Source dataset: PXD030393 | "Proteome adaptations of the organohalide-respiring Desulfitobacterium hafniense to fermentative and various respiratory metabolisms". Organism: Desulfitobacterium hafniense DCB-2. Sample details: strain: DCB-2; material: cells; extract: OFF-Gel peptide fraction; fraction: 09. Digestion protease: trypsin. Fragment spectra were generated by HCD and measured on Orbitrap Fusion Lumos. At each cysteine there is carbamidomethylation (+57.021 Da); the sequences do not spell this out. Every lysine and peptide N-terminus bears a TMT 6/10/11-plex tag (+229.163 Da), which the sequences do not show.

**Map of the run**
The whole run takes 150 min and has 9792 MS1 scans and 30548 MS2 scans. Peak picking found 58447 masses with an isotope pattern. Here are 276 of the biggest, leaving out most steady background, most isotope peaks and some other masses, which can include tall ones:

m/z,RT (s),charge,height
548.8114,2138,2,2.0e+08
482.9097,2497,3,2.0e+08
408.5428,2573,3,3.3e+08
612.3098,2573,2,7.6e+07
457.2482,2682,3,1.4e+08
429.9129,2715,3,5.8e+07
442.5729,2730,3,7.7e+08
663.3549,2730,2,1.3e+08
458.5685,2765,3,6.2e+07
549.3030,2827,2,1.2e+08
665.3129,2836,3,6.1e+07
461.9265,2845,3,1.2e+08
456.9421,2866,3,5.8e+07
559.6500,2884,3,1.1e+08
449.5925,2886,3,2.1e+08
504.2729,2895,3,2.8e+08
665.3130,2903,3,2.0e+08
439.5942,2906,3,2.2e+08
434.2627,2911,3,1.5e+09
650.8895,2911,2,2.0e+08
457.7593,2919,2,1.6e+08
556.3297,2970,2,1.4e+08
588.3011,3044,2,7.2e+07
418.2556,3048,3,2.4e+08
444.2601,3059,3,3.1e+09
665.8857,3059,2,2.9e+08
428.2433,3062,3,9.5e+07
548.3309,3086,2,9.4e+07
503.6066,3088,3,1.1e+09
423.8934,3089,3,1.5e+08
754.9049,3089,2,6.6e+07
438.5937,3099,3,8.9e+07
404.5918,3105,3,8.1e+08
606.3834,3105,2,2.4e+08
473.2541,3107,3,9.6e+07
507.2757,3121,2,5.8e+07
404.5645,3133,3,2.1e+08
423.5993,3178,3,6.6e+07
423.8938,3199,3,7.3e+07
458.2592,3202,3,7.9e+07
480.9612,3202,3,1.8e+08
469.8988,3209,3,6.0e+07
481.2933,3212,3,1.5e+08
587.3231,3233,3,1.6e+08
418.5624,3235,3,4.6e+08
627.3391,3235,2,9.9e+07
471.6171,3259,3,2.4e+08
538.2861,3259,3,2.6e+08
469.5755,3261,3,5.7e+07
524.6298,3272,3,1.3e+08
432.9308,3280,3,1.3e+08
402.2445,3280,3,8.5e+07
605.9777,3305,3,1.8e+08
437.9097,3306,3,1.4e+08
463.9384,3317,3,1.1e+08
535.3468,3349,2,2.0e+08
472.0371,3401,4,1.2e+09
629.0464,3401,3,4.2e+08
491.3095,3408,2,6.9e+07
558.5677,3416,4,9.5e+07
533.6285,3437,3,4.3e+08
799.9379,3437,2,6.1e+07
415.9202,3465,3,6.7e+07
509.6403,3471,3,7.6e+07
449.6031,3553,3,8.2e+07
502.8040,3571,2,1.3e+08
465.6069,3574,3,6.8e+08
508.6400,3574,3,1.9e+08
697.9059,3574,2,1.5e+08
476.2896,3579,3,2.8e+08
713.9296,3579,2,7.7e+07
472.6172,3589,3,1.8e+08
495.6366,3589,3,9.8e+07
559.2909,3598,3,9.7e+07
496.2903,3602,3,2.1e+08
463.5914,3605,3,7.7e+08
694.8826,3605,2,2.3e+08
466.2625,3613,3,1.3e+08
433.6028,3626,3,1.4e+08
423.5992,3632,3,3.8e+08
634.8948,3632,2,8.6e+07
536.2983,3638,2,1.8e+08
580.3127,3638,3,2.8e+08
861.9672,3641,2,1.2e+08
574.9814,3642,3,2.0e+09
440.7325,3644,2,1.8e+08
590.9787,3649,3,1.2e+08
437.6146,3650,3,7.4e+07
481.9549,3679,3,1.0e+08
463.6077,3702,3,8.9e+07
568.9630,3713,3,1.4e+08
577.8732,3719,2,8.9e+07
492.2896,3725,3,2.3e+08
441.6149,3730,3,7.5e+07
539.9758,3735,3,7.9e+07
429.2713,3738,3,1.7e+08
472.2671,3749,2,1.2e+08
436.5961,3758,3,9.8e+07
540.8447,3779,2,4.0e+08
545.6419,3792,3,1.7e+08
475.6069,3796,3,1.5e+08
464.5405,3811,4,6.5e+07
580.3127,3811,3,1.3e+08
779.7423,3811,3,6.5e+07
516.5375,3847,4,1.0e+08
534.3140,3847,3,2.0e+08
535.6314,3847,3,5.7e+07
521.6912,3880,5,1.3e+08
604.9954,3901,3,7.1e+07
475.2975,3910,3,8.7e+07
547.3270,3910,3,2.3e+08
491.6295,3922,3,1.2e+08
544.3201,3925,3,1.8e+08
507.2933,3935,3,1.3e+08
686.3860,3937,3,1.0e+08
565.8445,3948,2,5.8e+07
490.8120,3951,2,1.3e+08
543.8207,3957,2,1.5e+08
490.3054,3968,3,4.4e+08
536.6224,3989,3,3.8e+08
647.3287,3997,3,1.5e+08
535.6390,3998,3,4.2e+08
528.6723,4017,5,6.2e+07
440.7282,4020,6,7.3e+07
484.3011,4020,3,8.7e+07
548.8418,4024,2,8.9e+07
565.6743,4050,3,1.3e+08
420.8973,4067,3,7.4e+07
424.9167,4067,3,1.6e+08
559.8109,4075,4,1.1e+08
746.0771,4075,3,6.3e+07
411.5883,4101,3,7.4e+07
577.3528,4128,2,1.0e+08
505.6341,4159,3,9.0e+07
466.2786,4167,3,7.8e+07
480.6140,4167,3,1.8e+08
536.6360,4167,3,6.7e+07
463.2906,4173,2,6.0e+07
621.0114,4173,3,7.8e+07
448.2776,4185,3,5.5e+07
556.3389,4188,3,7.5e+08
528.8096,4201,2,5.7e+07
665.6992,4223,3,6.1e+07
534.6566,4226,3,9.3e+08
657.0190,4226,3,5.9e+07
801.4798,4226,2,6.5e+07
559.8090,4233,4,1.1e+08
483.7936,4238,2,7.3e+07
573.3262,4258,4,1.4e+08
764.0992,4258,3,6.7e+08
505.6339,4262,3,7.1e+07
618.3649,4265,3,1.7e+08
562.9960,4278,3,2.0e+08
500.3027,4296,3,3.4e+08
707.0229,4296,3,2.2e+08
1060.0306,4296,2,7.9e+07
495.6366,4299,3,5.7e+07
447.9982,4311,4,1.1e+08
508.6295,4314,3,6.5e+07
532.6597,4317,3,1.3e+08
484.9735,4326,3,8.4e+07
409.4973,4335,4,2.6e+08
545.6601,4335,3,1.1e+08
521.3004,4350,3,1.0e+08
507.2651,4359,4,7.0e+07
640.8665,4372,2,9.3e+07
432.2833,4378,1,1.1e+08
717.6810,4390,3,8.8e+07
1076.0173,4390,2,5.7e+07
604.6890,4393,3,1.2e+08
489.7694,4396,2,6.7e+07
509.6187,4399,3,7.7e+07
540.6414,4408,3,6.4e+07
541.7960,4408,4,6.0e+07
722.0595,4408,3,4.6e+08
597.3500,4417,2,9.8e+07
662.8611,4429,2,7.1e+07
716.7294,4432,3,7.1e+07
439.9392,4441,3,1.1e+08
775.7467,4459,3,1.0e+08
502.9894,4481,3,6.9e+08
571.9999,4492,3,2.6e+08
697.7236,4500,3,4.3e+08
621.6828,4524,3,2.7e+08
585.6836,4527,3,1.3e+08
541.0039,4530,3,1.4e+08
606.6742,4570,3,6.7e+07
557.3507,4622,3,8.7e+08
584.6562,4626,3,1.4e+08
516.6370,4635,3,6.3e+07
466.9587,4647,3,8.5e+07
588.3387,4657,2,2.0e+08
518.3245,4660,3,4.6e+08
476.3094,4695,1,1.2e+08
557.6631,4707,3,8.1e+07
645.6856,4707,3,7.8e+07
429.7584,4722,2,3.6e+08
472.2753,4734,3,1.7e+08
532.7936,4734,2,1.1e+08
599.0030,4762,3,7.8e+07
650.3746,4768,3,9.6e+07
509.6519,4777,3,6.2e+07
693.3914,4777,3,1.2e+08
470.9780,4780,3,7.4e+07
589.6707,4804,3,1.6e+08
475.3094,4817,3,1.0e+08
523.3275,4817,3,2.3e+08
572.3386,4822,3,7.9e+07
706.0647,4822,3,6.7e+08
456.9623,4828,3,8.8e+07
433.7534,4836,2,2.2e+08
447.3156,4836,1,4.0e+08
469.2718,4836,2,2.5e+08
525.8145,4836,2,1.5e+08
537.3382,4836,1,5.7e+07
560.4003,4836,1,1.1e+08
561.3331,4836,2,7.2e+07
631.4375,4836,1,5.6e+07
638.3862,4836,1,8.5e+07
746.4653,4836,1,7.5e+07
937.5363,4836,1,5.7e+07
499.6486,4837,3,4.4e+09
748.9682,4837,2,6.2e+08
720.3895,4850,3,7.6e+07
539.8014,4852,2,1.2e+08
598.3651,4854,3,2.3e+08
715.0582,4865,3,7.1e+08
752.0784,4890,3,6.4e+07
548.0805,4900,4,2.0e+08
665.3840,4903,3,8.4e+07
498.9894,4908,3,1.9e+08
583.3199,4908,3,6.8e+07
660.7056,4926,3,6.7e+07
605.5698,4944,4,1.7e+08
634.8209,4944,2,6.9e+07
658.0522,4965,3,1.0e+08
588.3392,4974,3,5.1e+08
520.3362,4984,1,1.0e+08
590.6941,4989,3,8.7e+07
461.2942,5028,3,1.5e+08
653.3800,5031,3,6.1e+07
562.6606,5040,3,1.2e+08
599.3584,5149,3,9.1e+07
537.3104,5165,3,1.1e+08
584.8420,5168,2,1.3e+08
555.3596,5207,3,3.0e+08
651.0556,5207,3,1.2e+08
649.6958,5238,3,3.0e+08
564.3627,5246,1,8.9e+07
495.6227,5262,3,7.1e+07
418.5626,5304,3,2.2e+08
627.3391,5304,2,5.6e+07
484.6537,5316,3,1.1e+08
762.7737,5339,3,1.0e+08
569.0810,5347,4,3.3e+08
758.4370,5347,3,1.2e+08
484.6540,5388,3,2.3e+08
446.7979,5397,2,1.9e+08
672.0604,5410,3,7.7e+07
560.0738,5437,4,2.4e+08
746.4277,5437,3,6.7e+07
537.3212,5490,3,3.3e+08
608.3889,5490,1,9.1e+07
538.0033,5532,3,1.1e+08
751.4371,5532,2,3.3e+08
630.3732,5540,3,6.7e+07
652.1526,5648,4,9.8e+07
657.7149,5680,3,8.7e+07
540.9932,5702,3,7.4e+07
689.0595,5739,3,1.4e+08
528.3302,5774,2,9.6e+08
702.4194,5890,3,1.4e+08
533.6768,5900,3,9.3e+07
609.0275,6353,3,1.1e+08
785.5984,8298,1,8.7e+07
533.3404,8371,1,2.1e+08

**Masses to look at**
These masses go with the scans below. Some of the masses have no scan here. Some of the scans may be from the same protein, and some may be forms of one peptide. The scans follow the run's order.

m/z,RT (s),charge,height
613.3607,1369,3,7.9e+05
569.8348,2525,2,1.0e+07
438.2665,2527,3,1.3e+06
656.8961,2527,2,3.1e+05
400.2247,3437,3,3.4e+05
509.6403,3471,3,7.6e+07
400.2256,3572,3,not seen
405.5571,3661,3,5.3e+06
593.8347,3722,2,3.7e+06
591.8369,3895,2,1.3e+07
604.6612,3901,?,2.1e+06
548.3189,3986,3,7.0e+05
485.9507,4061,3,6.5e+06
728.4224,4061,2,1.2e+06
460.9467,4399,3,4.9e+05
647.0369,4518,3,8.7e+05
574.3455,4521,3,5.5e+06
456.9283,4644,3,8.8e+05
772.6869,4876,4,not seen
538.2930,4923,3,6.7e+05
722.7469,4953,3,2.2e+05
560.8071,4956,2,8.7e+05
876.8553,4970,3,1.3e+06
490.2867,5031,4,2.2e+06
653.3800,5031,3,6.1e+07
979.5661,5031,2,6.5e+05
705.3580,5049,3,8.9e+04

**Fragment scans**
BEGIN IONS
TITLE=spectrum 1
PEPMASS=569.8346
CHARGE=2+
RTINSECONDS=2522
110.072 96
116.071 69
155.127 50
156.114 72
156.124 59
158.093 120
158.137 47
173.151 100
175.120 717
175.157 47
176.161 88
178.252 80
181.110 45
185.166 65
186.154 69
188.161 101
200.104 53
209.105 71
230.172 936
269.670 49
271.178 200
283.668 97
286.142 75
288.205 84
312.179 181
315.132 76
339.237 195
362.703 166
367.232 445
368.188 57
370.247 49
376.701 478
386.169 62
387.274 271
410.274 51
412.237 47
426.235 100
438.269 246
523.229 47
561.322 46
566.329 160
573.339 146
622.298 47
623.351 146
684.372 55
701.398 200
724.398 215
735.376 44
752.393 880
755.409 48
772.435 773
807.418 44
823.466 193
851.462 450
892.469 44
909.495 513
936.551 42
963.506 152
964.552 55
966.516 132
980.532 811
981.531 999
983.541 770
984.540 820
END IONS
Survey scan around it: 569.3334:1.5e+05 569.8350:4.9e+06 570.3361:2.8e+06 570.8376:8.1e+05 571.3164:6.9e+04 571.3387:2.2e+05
Leading candidate: HAQGEVIR
Confidence in the match: confident, 99%
Fragment annotation: 110.072 imm(H), 158.093 y1-NH3+, 175.120 y1+, 200.104 AQ internal, 230.172 intact tag, 271.178 y2-NH3+, 286.142 GEV internal, 288.205 y2+, 312.179 b4++, 315.132 QGE internal, 339.237 a1+, 367.232 b1+, 368.188 b5-NH3++, 370.247 y3-NH3+, 376.701 b5++, 386.169 AQGE internal, 387.274 y3+, 410.274 a2+, 426.235 b6++, 438.269 b2+, 561.322 precursor-NH3++, 566.329 b3+, 573.339 y5+, 623.351 b4+, 684.372 y6-NH3+, 701.398 y6+, 724.398 a5+, 752.393 b5+, 755.409 y7-NH3+, 772.435 y7+, 823.466 a6+, 851.462 b6+, 936.551 a7+, 964.552 b7+

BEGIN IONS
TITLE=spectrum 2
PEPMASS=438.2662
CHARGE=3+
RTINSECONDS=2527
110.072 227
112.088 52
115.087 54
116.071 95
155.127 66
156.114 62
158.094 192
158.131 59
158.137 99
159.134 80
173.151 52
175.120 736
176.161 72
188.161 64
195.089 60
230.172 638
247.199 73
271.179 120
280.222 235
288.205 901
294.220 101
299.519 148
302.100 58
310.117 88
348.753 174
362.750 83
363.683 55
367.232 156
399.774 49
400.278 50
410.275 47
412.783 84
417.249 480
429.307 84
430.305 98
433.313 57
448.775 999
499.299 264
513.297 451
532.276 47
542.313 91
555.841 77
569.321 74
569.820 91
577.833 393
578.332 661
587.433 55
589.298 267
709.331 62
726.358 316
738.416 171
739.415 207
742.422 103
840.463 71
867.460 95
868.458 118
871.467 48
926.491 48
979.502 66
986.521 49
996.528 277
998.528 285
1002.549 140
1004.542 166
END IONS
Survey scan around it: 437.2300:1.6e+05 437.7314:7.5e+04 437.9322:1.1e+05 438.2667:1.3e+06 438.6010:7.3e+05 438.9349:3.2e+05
Leading candidate: KHGDELR
Confidence in the match: confident, 99%
Fragment annotation: 110.072 imm(H), 112.088 imm(R-NH3), 158.094 y1-NH3+, 175.120 y1+, 195.089 HG internal, 230.172 intact tag, 271.179 y2-NH3+, 288.205 y2+, 294.220 b1++, 302.100 GDE internal, 310.117 HGD internal, 362.750 b2++, 363.683 y6++, 417.249 y3+, 448.775 b4++, 513.297 b5++, 532.276 y4+, 587.433 b1+, 589.298 y5+, 709.331 y6-NH3+, 726.358 y6+

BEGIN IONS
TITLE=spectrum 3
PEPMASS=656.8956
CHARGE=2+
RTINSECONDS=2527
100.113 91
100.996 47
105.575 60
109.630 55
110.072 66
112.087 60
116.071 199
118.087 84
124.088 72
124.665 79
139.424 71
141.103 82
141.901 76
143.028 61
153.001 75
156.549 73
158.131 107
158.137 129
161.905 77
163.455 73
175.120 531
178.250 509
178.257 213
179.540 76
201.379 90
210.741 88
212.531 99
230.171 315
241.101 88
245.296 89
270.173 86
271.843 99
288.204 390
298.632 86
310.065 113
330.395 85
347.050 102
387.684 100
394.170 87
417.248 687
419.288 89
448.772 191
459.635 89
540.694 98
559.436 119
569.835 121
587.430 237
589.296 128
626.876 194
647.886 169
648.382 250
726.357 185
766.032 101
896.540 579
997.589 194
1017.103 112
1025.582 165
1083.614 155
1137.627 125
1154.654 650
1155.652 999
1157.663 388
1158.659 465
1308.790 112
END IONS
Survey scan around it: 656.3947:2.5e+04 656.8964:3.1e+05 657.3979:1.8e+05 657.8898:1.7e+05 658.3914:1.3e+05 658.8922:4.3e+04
Same neutral mass as scan 2, in a different charge state and at about the same time. Recurring here: that scan's b1+, b4++, y1+, y2+, y3+, y5+ and y6+.
Leading candidate: KHGDELR
Confidence in the match: fairly confident, 95%
Fragment annotation: 110.072 imm(H), 112.087 imm(R-NH3), 175.120 y1+, 230.171 intact tag, 288.204 y2+, 417.248 y3+, 448.772 b4++, 559.436 a1+, 569.835 b6++, 587.430 b1+, 589.296 y5+, 647.886 precursor-H2O++, 648.382 precursor-NH3++, 726.357 y6+, 896.540 b4+, 997.589 a5+, 1025.582 b5+

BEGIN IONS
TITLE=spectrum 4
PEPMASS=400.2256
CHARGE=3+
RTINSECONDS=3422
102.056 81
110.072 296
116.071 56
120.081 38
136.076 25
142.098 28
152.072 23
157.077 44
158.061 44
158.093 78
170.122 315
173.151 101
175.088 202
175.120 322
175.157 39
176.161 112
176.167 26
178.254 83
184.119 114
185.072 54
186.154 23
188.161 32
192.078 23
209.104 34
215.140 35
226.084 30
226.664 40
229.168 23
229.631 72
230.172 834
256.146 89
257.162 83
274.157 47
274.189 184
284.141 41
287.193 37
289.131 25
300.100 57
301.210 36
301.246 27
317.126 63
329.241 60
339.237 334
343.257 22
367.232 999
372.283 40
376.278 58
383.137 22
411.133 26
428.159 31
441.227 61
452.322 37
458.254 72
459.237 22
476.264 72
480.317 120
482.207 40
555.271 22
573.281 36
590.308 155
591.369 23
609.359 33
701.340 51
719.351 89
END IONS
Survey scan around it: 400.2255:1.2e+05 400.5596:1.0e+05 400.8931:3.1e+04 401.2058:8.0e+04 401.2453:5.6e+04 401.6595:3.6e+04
Leading candidate: HIENW[Oxidation]VR
Confidence in the match: fairly confident, 90%
Fragment annotation: 102.056 imm(E), 110.072 imm(H), 158.093 y1-NH3+, 175.120 y1+, 184.119 b1++, 230.172 intact tag, 257.162 y2-NH3+, 274.189 y2+, 289.131 NW[Oxidation]-CO internal, 317.126 NW[Oxidation] internal, 339.237 a1+, 367.232 b1+, 452.322 a2+, 458.254 y3-H2O+, 459.237 y3-NH3+, 476.264 y3+, 480.317 b2+, 573.281 y4-NH3+, 590.308 y4+, 609.359 b3+, 701.340 y5-H2O+, 719.351 y5+

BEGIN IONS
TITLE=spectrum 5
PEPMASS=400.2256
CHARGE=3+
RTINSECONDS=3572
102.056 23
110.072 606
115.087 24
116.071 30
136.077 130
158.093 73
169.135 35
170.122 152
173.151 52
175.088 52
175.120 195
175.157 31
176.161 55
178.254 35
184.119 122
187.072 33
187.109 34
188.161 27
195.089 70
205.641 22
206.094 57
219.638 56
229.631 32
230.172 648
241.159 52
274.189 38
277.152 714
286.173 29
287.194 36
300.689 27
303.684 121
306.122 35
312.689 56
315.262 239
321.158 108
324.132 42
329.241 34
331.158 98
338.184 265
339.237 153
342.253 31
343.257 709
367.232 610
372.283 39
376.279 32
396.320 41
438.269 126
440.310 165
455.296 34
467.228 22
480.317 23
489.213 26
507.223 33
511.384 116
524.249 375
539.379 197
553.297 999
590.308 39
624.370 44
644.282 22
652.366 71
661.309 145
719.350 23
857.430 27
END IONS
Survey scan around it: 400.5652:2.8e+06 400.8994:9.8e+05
Leading candidate: HIENW[Oxidation]VR
Confidence in the match: tentative, 45%
Lower-ranked matches: none of these (tentative, 55%)
Fragment annotation: 102.056 imm(E), 110.072 imm(H), 158.093 y1-NH3+, 175.120 y1+, 184.119 b1++, 230.172 intact tag, 274.189 y2+, 339.237 a1+, 367.232 b1+, 480.317 b2+, 590.308 y4+, 719.350 y5+

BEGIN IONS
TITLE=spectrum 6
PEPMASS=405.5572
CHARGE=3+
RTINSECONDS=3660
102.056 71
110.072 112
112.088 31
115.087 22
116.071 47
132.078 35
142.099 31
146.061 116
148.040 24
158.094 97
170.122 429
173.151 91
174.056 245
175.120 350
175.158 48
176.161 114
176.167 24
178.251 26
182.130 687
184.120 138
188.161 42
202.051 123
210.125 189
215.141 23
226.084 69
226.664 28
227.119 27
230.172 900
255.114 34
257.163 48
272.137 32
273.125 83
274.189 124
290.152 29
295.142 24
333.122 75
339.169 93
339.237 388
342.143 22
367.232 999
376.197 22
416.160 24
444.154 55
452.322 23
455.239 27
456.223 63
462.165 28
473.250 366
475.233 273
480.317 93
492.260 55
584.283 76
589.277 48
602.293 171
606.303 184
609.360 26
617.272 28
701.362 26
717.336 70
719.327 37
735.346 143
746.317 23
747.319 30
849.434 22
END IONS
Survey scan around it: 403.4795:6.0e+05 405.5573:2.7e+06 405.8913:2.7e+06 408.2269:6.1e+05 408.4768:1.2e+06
Compared with scan 4, this peptide measures about 15.99 Da heavier. Recurring here: scan 4's b1+, b1++, b2+, b3+, y1+ and y2+. Shifted by that mass: that scan's y3+ to 492.260, y4+ to 606.303, y5+ to 735.346.
Leading candidate: HIENW[Dioxidation]VR
Confidence in the match: fairly confident, 90%
Fragment annotation: 102.056 imm(E), 110.072 imm(H), 112.088 imm(R-NH3), 158.094 y1-NH3+, 175.120 y1+, 184.120 b1++, 230.172 intact tag, 257.163 y2-NH3+, 274.189 y2+, 295.142 y4-NH3++, 339.237 a1+, 367.232 b1+, 444.154 ENW[Dioxidation]-H2O internal, 452.322 a2+, 462.165 ENW[Dioxidation] internal, 475.233 y3-NH3+, 480.317 b2+, 492.260 y3+, 589.277 y4-NH3+, 606.303 y4+, 609.360 b3+, 717.336 y5-H2O+, 735.346 y5+

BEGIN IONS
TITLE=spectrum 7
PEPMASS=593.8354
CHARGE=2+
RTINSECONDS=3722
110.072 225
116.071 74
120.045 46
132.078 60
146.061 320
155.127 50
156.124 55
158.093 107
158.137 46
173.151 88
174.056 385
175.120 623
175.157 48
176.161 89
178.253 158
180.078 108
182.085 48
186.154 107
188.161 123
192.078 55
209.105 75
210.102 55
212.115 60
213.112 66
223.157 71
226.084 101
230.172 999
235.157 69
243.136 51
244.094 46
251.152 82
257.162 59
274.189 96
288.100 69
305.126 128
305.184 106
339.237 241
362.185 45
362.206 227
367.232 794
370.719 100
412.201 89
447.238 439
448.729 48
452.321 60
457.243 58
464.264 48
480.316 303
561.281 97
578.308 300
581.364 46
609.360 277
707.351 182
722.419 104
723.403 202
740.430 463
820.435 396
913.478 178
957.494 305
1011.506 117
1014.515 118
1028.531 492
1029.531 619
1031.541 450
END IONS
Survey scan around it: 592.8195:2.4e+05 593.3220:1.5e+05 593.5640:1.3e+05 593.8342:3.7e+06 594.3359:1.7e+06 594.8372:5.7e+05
Relative to scan 4, this peptide measures about 12.00 Da lighter. The peaks in common include that scan's b1+, b2+, b3+, y1+ and y2+. Shifted by that mass: that scan's y3+ to 464.264, y4+ to 578.308, y5+ to 707.351.
Leading candidate: HIENW[Trp->Kynurenin]VR
Confidence in the match: fairly confident, 90%
Fragment annotation: 110.072 imm(H), 158.093 y1-NH3+, 175.120 y1+, 226.084 EN-H2O internal, 230.172 intact tag, 243.136 IE internal, 244.094 EN internal, 257.162 y2-NH3+, 274.189 y2+, 305.126 NW[Trp->Kynurenin] internal, 339.237 a1+, 362.206 b4++, 367.232 b1+, 447.238 y3-NH3+, 448.729 b5-NH3++, 452.321 a2+, 457.243 b5++, 464.264 y3+, 480.316 b2+, 561.281 y4-NH3+, 578.308 y4+, 581.364 a3+, 609.360 b3+, 707.351 y5+, 723.403 b4+, 820.435 y6+, 913.478 b5+

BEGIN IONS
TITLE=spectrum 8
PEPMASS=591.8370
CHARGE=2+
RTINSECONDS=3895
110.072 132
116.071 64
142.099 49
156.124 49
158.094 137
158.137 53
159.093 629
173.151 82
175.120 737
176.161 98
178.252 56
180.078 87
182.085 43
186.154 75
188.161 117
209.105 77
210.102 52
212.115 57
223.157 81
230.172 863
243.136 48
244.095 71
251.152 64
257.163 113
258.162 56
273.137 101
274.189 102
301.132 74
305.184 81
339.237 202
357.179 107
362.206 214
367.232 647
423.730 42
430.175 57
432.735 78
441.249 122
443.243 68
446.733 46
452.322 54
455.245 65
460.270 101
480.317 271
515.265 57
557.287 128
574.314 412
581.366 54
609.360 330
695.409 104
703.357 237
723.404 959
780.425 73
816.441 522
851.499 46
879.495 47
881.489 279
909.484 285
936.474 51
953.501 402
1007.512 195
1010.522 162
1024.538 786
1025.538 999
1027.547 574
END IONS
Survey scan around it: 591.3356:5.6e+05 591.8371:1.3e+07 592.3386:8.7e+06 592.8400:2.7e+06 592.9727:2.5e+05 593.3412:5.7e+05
Relative to scan 7, this peptide measures about 4.00 Da lighter. Recurring here: that scan's b1+, b2+, b3+, b4+, b4++, y1+ and y2+. Shifted by that mass, divided by the ion's charge: scan 7's b5+ to 909.484, b5++ to 455.245, y3+ to 460.270, y4+ to 574.314, y5+ to 703.357.
Leading candidate: HIENWVR
Confidence in the match: confident, 99%
Fragment annotation: 110.072 imm(H), 158.094 y1-NH3+, 159.093 imm(W), 175.120 y1+, 230.172 intact tag, 243.136 IE internal, 244.095 EN internal, 257.163 y2-NH3+, 273.137 NW-CO internal, 274.189 y2+, 301.132 NW internal, 339.237 a1+, 357.179 IEN internal, 362.206 b4++, 367.232 b1+, 430.175 ENW internal, 443.243 y3-NH3+, 446.733 b5-NH3++, 452.322 a2+, 455.245 b5++, 460.270 y3+, 480.317 b2+, 557.287 y4-NH3+, 574.314 y4+, 581.366 a3+, 609.360 b3+, 695.409 a4+, 703.357 y5+, 723.404 b4+, 816.441 y6+, 881.489 a5+, 909.484 b5+

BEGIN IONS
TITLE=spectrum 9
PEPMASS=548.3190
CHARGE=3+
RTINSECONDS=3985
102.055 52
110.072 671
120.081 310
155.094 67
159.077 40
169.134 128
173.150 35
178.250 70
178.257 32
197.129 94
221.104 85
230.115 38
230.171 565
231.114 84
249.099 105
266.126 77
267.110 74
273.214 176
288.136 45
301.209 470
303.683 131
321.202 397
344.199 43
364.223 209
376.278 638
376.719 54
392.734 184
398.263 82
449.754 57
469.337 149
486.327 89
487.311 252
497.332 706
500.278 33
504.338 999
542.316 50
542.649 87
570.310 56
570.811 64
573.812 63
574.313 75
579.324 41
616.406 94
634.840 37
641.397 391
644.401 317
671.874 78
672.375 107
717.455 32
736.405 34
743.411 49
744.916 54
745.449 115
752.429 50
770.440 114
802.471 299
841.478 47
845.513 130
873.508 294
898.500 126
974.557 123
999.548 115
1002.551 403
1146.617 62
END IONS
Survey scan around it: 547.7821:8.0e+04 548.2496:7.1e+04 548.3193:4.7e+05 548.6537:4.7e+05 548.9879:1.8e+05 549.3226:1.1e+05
Leading candidate: APVFTGAEHQK
Confidence in the match: confident, 99%
Fragment annotation: 102.055 imm(E), 110.072 imm(H), 120.081 imm(F), 159.077 TG internal, 169.134 PV-CO internal, 197.129 PV internal, 230.115 TGA internal, 230.171 intact tag, 249.099 EH-H2O internal, 266.126 HQ internal, 267.110 EH internal, 273.214 a1+, 301.209 b1+, 321.202 y3++, 344.199 PVF internal, 376.278 y1+, 376.719 y4-H2O++, 398.263 b2+, 449.754 y6++, 469.337 a3+, 486.327 y2-H2O+, 487.311 y2-NH3+, 497.332 b3+, 500.278 y7++, 504.338 y2+, 542.316 precursor-H2O+++, 542.649 precursor-NH3+++, 570.310 b9++, 570.811 b9++ 13C, 573.812 y8++, 574.313 y8++ 13C, 616.406 a4+, 641.397 y3+, 644.401 b4+, 671.874 y10++, 672.375 y10++ 13C, 717.455 a5+, 745.449 b5+, 752.429 y4-H2O+, 770.440 y4+, 802.471 b6+, 841.478 y5+, 845.513 a7+, 873.508 b7+, 898.500 y6+, 974.557 a8+, 999.548 y7+, 1002.551 b8+, 1146.617 y8+

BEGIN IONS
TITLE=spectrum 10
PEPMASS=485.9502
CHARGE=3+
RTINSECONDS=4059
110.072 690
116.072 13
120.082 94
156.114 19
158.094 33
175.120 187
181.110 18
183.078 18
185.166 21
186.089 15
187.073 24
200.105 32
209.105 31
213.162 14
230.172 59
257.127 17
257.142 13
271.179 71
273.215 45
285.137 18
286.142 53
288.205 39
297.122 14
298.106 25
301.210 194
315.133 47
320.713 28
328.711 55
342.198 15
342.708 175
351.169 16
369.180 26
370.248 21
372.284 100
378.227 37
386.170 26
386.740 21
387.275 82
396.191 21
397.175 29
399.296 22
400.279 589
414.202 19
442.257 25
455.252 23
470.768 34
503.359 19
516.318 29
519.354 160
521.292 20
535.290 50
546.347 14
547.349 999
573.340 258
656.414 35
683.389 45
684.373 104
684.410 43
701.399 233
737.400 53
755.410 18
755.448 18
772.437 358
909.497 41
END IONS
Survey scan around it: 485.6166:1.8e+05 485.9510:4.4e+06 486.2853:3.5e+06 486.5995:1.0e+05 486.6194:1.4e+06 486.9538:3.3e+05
Against scan 1, this peptide measures about 317.17 Da heavier. Shared peaks include that scan's y1+, y2+, y3+, y5+, y6+ and y7+. Shifted by that mass, divided by the ion's charge: scan 1's b1+ to 684.410 (b4+ here), b2+ to 755.448 (b5+ here), b4++ to 470.768 (b7++ here), b5++ to 535.290 (b8++ here).
Leading candidate: AVFHAQGEVIR
Confidence in the match: confident, 99%
Fragment annotation: 110.072 imm(H), 120.082 imm(F), 158.094 y1-NH3+, 175.120 y1+, 181.110 HA-CO internal, 185.166 VI-CO internal, 186.089 QG internal, 187.073 GE internal, 200.105 AQ internal, 209.105 HA internal, 213.162 VI internal, 230.172 intact tag, 257.127 AQG internal, 257.142 FH-CO internal, 271.179 y2-NH3+, 273.215 a1+, 285.137 FH internal, 286.142 GEV internal, 288.205 y2+, 297.122 QGE-H2O internal, 301.210 b1+, 315.133 QGE internal, 342.198 y6-H2O++, 342.708 b4++, 370.248 y3-NH3+, 372.284 a2+, 378.227 b5++, 386.170 AQGE internal, 387.275 y3+, 400.279 b2+, 414.202 QGEV internal, 442.257 b6++, 455.252 y8++, 470.768 b7++, 516.318 y4+, 519.354 a3+, 535.290 b8++, 547.349 b3+, 573.340 y5+, 656.414 a4+, 683.389 y6-H2O+, 684.373 y6-NH3+, 684.410 b4+, 701.399 y6+, 755.410 y7-NH3+, 755.448 b5+, 772.437 y7+, 909.497 y8+

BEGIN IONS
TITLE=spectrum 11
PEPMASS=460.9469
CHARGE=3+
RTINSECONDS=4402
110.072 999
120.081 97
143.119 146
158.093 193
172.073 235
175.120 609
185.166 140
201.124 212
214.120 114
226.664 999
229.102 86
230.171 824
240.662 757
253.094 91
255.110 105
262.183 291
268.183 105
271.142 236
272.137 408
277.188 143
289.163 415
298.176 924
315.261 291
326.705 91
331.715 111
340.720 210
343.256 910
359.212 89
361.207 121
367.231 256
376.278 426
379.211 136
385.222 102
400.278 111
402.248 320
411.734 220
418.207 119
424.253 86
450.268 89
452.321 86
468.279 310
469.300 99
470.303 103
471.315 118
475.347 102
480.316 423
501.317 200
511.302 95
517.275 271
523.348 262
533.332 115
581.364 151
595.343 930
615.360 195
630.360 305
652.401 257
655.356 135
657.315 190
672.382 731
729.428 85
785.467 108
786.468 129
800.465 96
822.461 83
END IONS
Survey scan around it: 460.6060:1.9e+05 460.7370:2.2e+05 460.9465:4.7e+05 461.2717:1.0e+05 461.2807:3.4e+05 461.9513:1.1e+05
Leading candidate: HTLAVLVENR
Confidence in the match: confident, 99%
Fragment annotation: 110.072 imm(H), 158.093 y1-NH3+, 175.120 y1+, 230.171 intact tag, 272.137 y2-NH3+, 289.163 y2+, 326.705 b4++, 367.231 b1+, 418.207 y3+, 450.268 b2-H2O+, 468.279 b2+, 517.275 y4+, 581.364 b3+, 595.343 b9-NH3++, 630.360 y5+, 652.401 b4+, 729.428 y6+, 800.465 y7+

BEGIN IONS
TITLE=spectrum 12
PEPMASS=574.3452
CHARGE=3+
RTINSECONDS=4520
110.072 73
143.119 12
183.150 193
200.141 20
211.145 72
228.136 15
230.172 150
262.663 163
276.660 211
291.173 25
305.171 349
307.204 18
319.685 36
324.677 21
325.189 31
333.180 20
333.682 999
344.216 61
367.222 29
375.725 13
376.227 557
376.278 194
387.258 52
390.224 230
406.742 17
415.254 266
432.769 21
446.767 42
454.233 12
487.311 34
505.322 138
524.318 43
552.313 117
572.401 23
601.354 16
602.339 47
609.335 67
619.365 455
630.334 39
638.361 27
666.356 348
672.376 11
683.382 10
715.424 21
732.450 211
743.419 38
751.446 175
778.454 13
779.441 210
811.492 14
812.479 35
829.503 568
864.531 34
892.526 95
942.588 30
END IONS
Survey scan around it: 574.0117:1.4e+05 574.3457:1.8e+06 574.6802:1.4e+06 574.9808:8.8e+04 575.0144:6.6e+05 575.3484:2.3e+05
Leading candidate: NAHGGILPLNEK
Confidence in the match: confident, 99%
Fragment annotation: 110.072 imm(H), 183.150 LP-CO internal, 200.141 LN-CO internal, 211.145 LP internal, 228.136 LN internal, 230.172 intact tag, 276.660 b3++, 305.171 b4++, 324.677 b5-H2O++, 325.189 PLN internal, 333.682 b5++, 344.216 b1+, 376.278 y1+, 387.258 a2+, 390.224 b6++, 406.742 y5-NH3++, 415.254 b2+, 446.767 b7++, 454.233 PLNE internal, 487.311 y2-H2O+, 505.322 y2+, 524.318 a3+, 552.313 b3+, 601.354 y3-H2O+, 602.339 y3-NH3+, 609.335 b4+, 619.365 y3+, 638.361 a5+, 666.356 b5+, 715.424 y4-NH3+, 732.450 y4+, 751.446 a6+, 779.441 b6+, 811.492 y5-H2O+, 812.479 y5-NH3+, 829.503 y5+, 864.531 a7+, 892.526 b7+, 942.588 y6+

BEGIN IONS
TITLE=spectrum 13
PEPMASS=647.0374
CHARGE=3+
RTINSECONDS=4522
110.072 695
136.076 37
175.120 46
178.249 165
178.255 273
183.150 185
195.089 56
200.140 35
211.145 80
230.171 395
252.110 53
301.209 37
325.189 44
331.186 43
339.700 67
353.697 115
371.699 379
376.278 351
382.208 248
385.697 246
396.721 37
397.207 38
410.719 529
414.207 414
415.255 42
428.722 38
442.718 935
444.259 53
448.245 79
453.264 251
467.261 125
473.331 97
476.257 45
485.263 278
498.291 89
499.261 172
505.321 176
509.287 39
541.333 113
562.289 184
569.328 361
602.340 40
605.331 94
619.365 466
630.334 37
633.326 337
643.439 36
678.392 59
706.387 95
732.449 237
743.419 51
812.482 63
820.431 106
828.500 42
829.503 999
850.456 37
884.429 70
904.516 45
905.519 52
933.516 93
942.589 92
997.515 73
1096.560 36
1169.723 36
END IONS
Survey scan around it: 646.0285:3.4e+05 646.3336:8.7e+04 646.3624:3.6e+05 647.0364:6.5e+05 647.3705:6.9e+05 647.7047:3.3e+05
Relative to scan 12, this peptide measures about 218.08 Da heavier. The peaks in common include that scan's y1+, y2+, y3+, y4+, y5+ and y6+. Moved by the same mass, divided by the ion's charge: scan 12's b1+ to 562.289 (b3+ here), b2+ to 633.326 (b4+ here), b3++ to 385.697 (b5++ here), b4++ to 414.207 (b6++ here), b5+ to 884.429 (b7+ here).
Leading candidate: AM[Oxidation]NAHGGILPLNEK
Confidence in the match: confident, 99%
Fragment annotation: 110.072 imm(H), 183.150 LP-CO internal, 195.089 HG internal, 211.145 LP internal, 230.171 intact tag, 252.110 HGG internal, 301.209 b1+, 325.189 PLN internal, 376.278 y1+, 385.697 b5++, 414.207 b6++, 415.255 y5++, 442.718 b7++, 448.245 b2+, 498.291 b3-CH4SO+, 499.261 b8++, 505.321 y2+, 562.289 b3+, 569.328 b4-CH4SO+, 602.340 y3-NH3+, 605.331 a4+, 619.365 y3+, 633.326 b4+, 706.387 b5-CH4SO+, 732.449 y4+, 812.482 y5-NH3+, 820.431 b7-CH4SO+, 829.503 y5+, 884.429 b7+, 933.516 b8-CH4SO+, 942.589 y6+, 997.515 b8+, 1169.723 y9+

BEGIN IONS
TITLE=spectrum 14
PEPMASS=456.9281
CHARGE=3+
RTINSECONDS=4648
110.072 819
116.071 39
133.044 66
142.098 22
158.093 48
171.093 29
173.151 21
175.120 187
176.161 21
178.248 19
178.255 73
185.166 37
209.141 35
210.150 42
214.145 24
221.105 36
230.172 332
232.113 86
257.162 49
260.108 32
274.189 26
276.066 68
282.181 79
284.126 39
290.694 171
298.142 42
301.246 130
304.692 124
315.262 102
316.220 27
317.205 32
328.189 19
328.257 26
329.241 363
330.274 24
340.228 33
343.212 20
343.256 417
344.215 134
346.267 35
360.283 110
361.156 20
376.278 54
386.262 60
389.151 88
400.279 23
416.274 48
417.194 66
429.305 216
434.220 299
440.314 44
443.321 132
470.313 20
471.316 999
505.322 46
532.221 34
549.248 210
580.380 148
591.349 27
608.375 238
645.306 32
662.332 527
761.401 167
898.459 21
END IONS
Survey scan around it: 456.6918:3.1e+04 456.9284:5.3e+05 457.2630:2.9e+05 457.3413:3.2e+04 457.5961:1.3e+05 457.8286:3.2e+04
Leading candidate: LQHVLDCVR
Confidence in the match: confident, 99%
Fragment annotation: 110.072 imm(H), 133.044 imm(C(cam)), 158.093 y1-NH3+, 175.120 y1+, 230.172 intact tag, 232.113 CV-CO internal, 257.162 y2-NH3+, 260.108 CV internal, 274.189 y2+, 276.066 DC internal, 304.692 b3++, 315.262 a1+, 328.189 VLD internal, 343.256 b1+, 389.151 LDC internal, 417.194 y3-NH3+, 434.220 y3+, 443.321 a2+, 471.316 b2+, 532.221 y4-NH3+, 549.248 y4+, 580.380 a3+, 591.349 b3-NH3+, 608.375 b3+, 645.306 y5-NH3+, 662.332 y5+, 761.401 y6+, 898.459 y7+

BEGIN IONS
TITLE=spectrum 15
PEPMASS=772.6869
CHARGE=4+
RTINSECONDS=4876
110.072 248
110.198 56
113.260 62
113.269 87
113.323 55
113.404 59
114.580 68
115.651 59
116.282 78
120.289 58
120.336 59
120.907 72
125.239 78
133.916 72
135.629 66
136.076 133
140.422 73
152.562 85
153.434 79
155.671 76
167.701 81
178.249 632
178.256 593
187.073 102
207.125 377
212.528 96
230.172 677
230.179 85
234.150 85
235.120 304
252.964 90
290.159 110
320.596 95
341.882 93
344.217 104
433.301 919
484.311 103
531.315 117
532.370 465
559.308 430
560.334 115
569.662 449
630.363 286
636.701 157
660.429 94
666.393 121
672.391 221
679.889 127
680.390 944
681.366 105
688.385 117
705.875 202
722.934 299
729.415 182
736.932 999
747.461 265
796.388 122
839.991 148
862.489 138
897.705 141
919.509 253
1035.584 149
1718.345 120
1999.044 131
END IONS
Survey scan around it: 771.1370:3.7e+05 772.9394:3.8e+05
Leading candidate: NSQIGEGSKIPHLSYVGDSQVGK
Confidence in the match: confident, 99%
Fragment annotation: 110.072 imm(H), 136.076 imm(Y), 187.073 GE internal, 207.125 PH-CO internal, 230.172 intact tag, 235.120 PH internal, 344.217 b1+, 433.301 y2+, 531.315 a3+, 532.370 y3+, 559.308 b3+, 569.662 b12+++, 660.429 y4+, 672.391 b4+, 680.390 b9++, 729.415 b5+, 736.932 b10++, 747.461 y5+, 862.489 y6+, 919.509 y7+, 1035.584 b15++

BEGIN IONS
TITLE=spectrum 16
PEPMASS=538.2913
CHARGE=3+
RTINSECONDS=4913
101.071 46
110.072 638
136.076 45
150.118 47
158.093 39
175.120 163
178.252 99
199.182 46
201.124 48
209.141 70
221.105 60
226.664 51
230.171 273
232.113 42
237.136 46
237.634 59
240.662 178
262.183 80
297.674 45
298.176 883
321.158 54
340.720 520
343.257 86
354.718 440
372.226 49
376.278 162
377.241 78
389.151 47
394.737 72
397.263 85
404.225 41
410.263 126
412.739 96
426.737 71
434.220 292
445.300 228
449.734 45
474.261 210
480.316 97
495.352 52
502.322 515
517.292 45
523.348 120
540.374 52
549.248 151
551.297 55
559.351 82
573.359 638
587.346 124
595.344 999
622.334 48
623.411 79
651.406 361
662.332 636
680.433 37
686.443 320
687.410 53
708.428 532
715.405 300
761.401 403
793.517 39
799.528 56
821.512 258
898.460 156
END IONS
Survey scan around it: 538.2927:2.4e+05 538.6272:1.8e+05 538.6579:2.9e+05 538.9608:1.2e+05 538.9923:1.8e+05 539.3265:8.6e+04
Against scan 14, the neutral mass is about 244.09 Da heavier. Shared peaks include scan 14's y1+, y3+, y4+, y5+, y6+ and y7+. Shifted by that mass, divided by the ion's charge: that scan's b1+ to 587.346 (b3+ here), b2+ to 715.405 (b4+ here), b3++ to 426.737 (b5++ here).
Leading candidate: PM[Oxidation]LQHVLDCVR
Confidence in the match: fairly confident, 95%
Lower-ranked matches: P[Oxidation]MLQHVLDCVR (doubtful, 5%)
The doubt is over which residue is modified.
Fragment annotation (first sequence): 101.071 imm(Q), 110.072 imm(H), 158.093 y1-NH3+, 175.120 y1+, 230.171 intact tag, 389.151 LDC internal, 410.263 b2-CH4SO+, 426.737 b5++, 434.220 y3+, 449.734 y7++, 474.261 b2+, 523.348 b3-CH4SO+, 549.248 y4+, 559.351 a3+, 587.346 b3+, 651.406 b4-CH4SO+, 662.332 y5+, 687.410 a4+, 715.405 b4+, 761.401 y6+, 898.460 y7+

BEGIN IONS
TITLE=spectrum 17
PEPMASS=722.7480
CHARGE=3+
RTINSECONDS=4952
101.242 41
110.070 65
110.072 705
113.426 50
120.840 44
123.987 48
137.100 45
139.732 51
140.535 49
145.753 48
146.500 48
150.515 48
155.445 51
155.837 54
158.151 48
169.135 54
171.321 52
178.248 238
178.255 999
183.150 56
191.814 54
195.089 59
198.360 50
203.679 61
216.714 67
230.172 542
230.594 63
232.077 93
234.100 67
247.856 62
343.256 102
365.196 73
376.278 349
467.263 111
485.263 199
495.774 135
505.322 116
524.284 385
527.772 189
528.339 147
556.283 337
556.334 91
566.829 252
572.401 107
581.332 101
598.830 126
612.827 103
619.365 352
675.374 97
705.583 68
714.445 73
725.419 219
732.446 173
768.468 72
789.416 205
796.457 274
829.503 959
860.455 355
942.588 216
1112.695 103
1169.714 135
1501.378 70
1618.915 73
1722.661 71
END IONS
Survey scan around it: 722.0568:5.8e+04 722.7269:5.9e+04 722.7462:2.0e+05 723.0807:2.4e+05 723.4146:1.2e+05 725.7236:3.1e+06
Compared with scan 13, the neutral mass is about 227.13 Da heavier. Shared peaks include scan 13's y1+, y2+, y3+, y4+, y5+, y6+ and y9+. Shifted by that mass, divided by the ion's charge: scan 13's b1+ to 528.339 (b3+ here), b2+ to 675.374 (b4+ here), b3+ to 789.416 (b5+ here), b4+ to 860.455 (b6+ here), b6++ to 527.772 (b8++ here).
Leading candidate: INAM[Oxidation]NAHGGILPLNEK
Confidence in the match: confident, 99%
Fragment annotation: 110.072 imm(H), 195.089 HG internal, 230.172 intact tag, 343.256 b1+, 365.196 HGGI internal, 376.278 y1+, 505.322 y2+, 527.772 b8++, 528.339 b3+, 556.283 b9++, 612.827 b10++, 619.365 y3+, 675.374 b4+, 714.445 y4-H2O+, 725.419 b5-CH4SO+, 732.446 y4+, 789.416 b5+, 796.457 b6-CH4SO+, 829.503 y5+, 860.455 b6+, 942.588 y6+, 1112.695 y8+, 1169.714 y9+

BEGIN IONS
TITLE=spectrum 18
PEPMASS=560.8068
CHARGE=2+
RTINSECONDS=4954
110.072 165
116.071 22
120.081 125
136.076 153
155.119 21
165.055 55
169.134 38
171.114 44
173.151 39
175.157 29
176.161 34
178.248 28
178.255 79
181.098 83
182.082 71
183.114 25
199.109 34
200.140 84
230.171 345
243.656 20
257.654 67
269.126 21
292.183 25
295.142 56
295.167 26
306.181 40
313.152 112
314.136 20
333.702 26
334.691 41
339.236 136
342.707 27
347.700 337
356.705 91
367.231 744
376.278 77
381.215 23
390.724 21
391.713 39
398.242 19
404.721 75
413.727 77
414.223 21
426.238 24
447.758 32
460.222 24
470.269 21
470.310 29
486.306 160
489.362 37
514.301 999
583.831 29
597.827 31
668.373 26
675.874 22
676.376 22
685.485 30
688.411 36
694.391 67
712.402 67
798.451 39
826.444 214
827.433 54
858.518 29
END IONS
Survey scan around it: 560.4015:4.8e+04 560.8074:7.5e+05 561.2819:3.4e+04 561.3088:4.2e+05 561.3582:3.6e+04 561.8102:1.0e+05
Leading candidate: HFPTNLY
Confidence in the match: fairly confident, 90%
Fragment annotation: 110.072 imm(H), 120.081 imm(F), 136.076 imm(Y), 171.114 PT-CO internal, 181.098 PT-H2O internal, 182.082 y1+, 199.109 PT internal, 230.171 intact tag, 295.142 PTN-H2O internal, 295.167 y2+, 313.152 PTN internal, 339.236 a1+, 347.700 b4-H2O++, 356.705 b4++, 367.231 b1+, 404.721 b5-H2O++, 413.727 b5++, 426.238 PTNL internal, 460.222 FPTN internal, 470.269 b6++, 486.306 a2+, 514.301 b2+, 694.391 b4-H2O+, 712.402 b4+, 798.451 a5+, 826.444 b5+

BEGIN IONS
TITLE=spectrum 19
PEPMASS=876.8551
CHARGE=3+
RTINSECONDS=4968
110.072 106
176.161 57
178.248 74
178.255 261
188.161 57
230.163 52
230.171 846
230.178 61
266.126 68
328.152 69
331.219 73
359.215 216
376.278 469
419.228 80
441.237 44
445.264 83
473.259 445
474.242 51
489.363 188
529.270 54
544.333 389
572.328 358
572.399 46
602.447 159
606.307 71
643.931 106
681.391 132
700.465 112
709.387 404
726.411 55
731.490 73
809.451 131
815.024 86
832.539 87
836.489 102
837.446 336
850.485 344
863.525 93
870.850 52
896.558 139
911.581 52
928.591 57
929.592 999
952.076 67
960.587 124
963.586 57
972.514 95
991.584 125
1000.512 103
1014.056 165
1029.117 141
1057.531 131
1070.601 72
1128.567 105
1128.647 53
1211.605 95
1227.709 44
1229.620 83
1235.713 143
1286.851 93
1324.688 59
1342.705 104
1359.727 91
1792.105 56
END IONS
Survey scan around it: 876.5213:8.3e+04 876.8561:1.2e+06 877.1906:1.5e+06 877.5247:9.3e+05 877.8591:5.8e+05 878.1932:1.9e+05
Leading candidate: ENVHQYGATLKPTELIK
Confidence in the match: confident, 99%
Fragment annotation: 110.072 imm(H), 230.171 intact tag, 266.126 HQ internal, 328.152 PTE internal, 331.219 a1+, 359.215 b1+, 376.278 y1+, 419.228 b5++, 441.237 PTEL internal, 445.264 a2+, 473.259 b2+, 489.363 y2+, 529.270 b7++, 544.333 a3+, 572.328 b3+, 572.399 TLK internal, 602.447 y3+, 606.307 b9-H2O++, 643.931 y7++, 681.391 a4+, 700.465 y8++, 709.387 b4+, 731.490 y4+, 809.451 a5+, 815.024 y11++, 832.539 y5+, 837.446 b5+, 850.485 b11++, 870.850 precursor-H2O+++, 896.558 y12++, 911.581 y6-H2O+, 929.592 y6+, 952.076 y13-NH3++, 960.587 y13++, 972.514 a6+, 1000.512 b6+, 1014.056 b14++, 1029.117 y14++, 1057.531 b7+, 1070.601 b15++, 1128.567 b8+, 1211.605 b9-H2O+, 1229.620 b9+, 1286.851 y7+, 1324.688 b10-H2O+, 1342.705 b10+, 1792.105 y12+

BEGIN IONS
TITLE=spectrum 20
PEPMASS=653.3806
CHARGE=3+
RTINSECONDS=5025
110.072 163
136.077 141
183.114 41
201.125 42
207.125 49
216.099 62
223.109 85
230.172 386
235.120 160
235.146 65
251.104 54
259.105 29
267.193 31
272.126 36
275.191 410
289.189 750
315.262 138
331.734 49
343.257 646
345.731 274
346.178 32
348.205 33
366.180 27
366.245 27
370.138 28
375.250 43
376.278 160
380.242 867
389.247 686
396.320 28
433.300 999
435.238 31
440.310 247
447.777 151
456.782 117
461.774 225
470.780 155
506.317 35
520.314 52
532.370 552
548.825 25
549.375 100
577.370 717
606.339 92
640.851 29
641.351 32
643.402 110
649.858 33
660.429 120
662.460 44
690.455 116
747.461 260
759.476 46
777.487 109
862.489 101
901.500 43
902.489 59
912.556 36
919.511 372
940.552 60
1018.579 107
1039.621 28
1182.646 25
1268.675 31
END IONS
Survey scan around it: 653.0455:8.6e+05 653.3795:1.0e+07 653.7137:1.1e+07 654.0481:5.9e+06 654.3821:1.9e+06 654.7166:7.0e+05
Relative to scan 15, the neutral mass is about 1129.60 Da lighter. Shared peaks include that scan's y2+, y3+, y4+, y5+, y6+ and y7+. Shifted by that mass, divided by the ion's charge: that scan's b15++ to 470.780 (b6++ here).
Leading candidate: IPHLSYVGDSQVGK
Confidence in the match: confident, 99%
Fragment annotation: 110.072 imm(H), 136.077 imm(Y), 183.114 LS-H2O internal, 201.125 LS internal, 207.125 PH-CO internal, 216.099 SQ internal, 223.109 SY-CO internal, 230.172 intact tag, 235.120 PH internal, 251.104 SY internal, 272.126 VGD internal, 289.189 b3++, 315.262 a1+, 343.257 b1+, 345.731 b4++, 348.205 PHL internal, 376.278 y1+, 380.242 b5-H2O++, 389.247 b5++, 433.300 y2+, 435.238 PHLS internal, 440.310 b2+, 461.774 b6-H2O++, 470.780 b6++, 520.314 b7++, 532.370 y3+, 548.825 b8++, 549.375 a3+, 577.370 b3+, 606.339 b9++, 640.851 b10-H2O++, 641.351 b10-H2O++ 13C, 643.402 y4-NH3+, 649.858 b10++, 660.429 y4+, 662.460 a4+, 690.455 b4+, 747.461 y5+, 759.476 b5-H2O+, 777.487 b5+, 862.489 y6+, 901.500 y7-H2O+, 902.489 y7-NH3+, 912.556 a6+, 919.511 y7+, 940.552 b6+, 1018.579 y8+, 1039.621 b7+, 1268.675 y10+

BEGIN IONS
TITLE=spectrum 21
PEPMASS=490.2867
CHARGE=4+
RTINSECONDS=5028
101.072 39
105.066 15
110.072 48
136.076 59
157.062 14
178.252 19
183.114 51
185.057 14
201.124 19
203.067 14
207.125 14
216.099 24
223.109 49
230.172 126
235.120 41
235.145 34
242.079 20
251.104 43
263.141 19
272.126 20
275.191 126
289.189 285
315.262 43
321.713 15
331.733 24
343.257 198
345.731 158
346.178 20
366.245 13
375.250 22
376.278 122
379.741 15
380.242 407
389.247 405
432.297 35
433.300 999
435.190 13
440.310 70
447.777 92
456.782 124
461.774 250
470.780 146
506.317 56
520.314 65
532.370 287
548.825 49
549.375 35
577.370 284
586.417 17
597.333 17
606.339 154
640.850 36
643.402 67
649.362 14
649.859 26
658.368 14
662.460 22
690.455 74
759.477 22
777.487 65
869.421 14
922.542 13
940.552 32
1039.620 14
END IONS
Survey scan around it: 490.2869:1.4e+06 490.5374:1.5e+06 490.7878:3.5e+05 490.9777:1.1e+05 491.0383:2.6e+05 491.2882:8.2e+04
Same neutral mass as scan 20, at another charge and at about the same time. Shared peaks include scan 20's b7+, b7++, b8++, b9++, b10++, y1+, y2+ and y3+.
Leading candidate: IPHLSYVGDSQVGK
Confidence in the match: confident, 99%
Fragment annotation: 101.072 imm(Q), 110.072 imm(H), 136.076 imm(Y), 183.114 LS-H2O internal, 185.057 DS-H2O internal, 201.124 LS internal, 203.067 DS internal, 207.125 PH-CO internal, 216.099 SQ internal, 223.109 SY-CO internal, 230.172 intact tag, 235.120 PH internal, 235.145 YV-CO internal, 251.104 SY internal, 263.141 YV internal, 272.126 VGD internal, 289.189 b3++, 315.262 a1+, 343.257 b1+, 345.731 b4++, 376.278 y1+, 380.242 b5-H2O++, 389.247 b5++, 433.300 y2+, 435.190 YVGD internal, 440.310 b2+, 461.774 b6-H2O++, 470.780 b6++, 520.314 b7++, 532.370 y3+, 548.825 b8++, 549.375 a3+, 577.370 b3+, 597.333 b9-H2O++, 606.339 b9++, 640.850 b10-H2O++, 643.402 y4-NH3+, 649.859 b10++, 662.460 a4+, 690.455 b4+, 759.477 b5-H2O+, 777.487 b5+, 922.542 b6-H2O+, 940.552 b6+, 1039.620 b7+

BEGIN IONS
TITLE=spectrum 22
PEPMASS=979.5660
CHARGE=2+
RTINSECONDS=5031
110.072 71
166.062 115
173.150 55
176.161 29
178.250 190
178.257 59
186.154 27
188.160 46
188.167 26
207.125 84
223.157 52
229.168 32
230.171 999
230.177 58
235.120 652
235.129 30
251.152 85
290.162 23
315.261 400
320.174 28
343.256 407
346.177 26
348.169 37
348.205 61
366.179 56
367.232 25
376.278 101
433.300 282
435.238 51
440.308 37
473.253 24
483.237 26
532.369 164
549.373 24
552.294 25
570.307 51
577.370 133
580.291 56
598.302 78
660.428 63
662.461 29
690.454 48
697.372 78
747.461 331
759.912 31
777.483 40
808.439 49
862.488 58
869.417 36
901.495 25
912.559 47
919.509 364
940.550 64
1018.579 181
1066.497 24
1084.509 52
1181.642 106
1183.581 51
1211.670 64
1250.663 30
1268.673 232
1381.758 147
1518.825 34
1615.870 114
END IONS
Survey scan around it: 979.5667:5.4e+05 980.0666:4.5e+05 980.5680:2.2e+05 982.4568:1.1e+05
The same neutral mass as scan 21, at another charge and at about the same time. The peaks in common include that scan's b2+, b3+, b4+, b5+, b6+, y1+, y2+ and y3+.
Leading candidate: IPHLSYVGDSQVGK
Confidence in the match: confident, 99%
Fragment annotation: 110.072 imm(H), 207.125 PH-CO internal, 223.157 HL-CO internal, 230.171 intact tag, 235.120 PH internal, 251.152 HL internal, 315.261 a1+, 343.256 b1+, 348.205 PHL internal, 376.278 y1+, 433.300 y2+, 435.238 PHLS internal, 440.308 b2+, 532.369 y3+, 549.373 a3+, 577.370 b3+, 598.302 PHLSY internal, 660.428 y4+, 662.461 a4+, 690.454 b4+, 697.372 PHLSYV internal, 747.461 y5+, 759.912 y12++, 777.483 b5+, 808.439 y13++, 862.488 y6+, 901.495 y7-H2O+, 912.559 a6+, 919.509 y7+, 940.550 b6+, 1018.579 y8+, 1181.642 y9+, 1211.670 b9+, 1250.663 y10-H2O+, 1268.673 y10+, 1381.758 y11+, 1518.825 y12+, 1615.870 y13+

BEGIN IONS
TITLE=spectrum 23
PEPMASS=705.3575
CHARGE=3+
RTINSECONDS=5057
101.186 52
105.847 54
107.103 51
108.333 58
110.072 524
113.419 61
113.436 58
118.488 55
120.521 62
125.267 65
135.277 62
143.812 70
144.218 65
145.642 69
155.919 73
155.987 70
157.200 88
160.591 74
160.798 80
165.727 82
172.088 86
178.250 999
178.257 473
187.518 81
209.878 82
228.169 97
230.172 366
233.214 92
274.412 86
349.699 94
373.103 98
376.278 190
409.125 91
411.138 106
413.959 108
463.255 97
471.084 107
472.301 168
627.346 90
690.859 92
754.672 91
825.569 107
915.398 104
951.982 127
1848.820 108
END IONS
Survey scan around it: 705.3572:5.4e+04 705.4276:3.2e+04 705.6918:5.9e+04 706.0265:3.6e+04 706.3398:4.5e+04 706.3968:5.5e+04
Leading candidate: no reliable match

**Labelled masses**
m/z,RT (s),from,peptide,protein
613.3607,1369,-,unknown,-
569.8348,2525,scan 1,HAQGEVIR,glmU
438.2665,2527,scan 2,KHGDELR,RNA binding S1 domain protein (B8FYK3)
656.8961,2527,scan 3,KHGDELR,RNA binding S1 domain protein (B8FYK3)
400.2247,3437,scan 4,HIENW[Oxidation]VR,glmU
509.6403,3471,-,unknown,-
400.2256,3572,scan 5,HIENW[Oxidation]VR (only a guess),"glmU, if the peptide is right"
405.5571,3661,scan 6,HIENW[Dioxidation]VR,glmU
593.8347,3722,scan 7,HIENW[Trp->Kynurenin]VR,glmU
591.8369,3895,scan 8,HIENWVR,glmU
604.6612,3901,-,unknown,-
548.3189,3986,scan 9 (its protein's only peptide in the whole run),APVFTGAEHQK,"RNA polymerase, sigma-24 subunit, ECF subfamily (B8FXB0) (rests on one peptide)"
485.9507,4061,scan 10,AVFHAQGEVIR,glmU
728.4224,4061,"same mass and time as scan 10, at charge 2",AVFHAQGEVIR,glmU
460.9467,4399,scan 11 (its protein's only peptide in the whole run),HTLAVLVENR,Acetolactate synthase small subunit (B8FQU6) (rests on one peptide)
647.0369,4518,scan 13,AM[Oxidation]NAHGGILPLNEK,RNA binding S1 domain protein (B8FYK3)
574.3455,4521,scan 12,NAHGGILPLNEK,RNA binding S1 domain protein (B8FYK3)
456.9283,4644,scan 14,LQHVLDCVR,glmU
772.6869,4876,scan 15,NSQIGEGSKIPHLSYVGDSQVGK,glmU
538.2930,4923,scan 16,PM[Oxidation]LQHVLDCVR (site uncertain),glmU
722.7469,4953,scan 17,INAM[Oxidation]NAHGGILPLNEK,RNA binding S1 domain protein (B8FYK3)
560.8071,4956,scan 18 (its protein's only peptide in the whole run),HFPTNLY,LemA family protein (B8FX51) (rests on one peptide)
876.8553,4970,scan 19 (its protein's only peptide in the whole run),ENVHQYGATLKPTELIK,Metal-dependent carboxypeptidase (B8FXJ3) (rests on one peptide)
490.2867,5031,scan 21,IPHLSYVGDSQVGK,glmU
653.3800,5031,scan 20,IPHLSYVGDSQVGK,glmU
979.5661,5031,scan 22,IPHLSYVGDSQVGK,glmU
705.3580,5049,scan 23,unknown,-

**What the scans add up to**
- Scans 1, 4, 6, 7, 8, 10, 14, 15, 16, 20, 21 and 22: 7 peptides of Bifunctional protein GlmU (glmU, B8FY55). These scans cover residues 32-42, 202-212, 350-372 and 443-449 of its 453 residues. Scan 5 may belong here too.
- Scans 2, 3, 12, 13 and 17: 4 peptides of RNA binding S1 domain protein (Dhaf_2903, B8FYK3). These scans cover residues 223-238 and 270-276 of its 278 residues.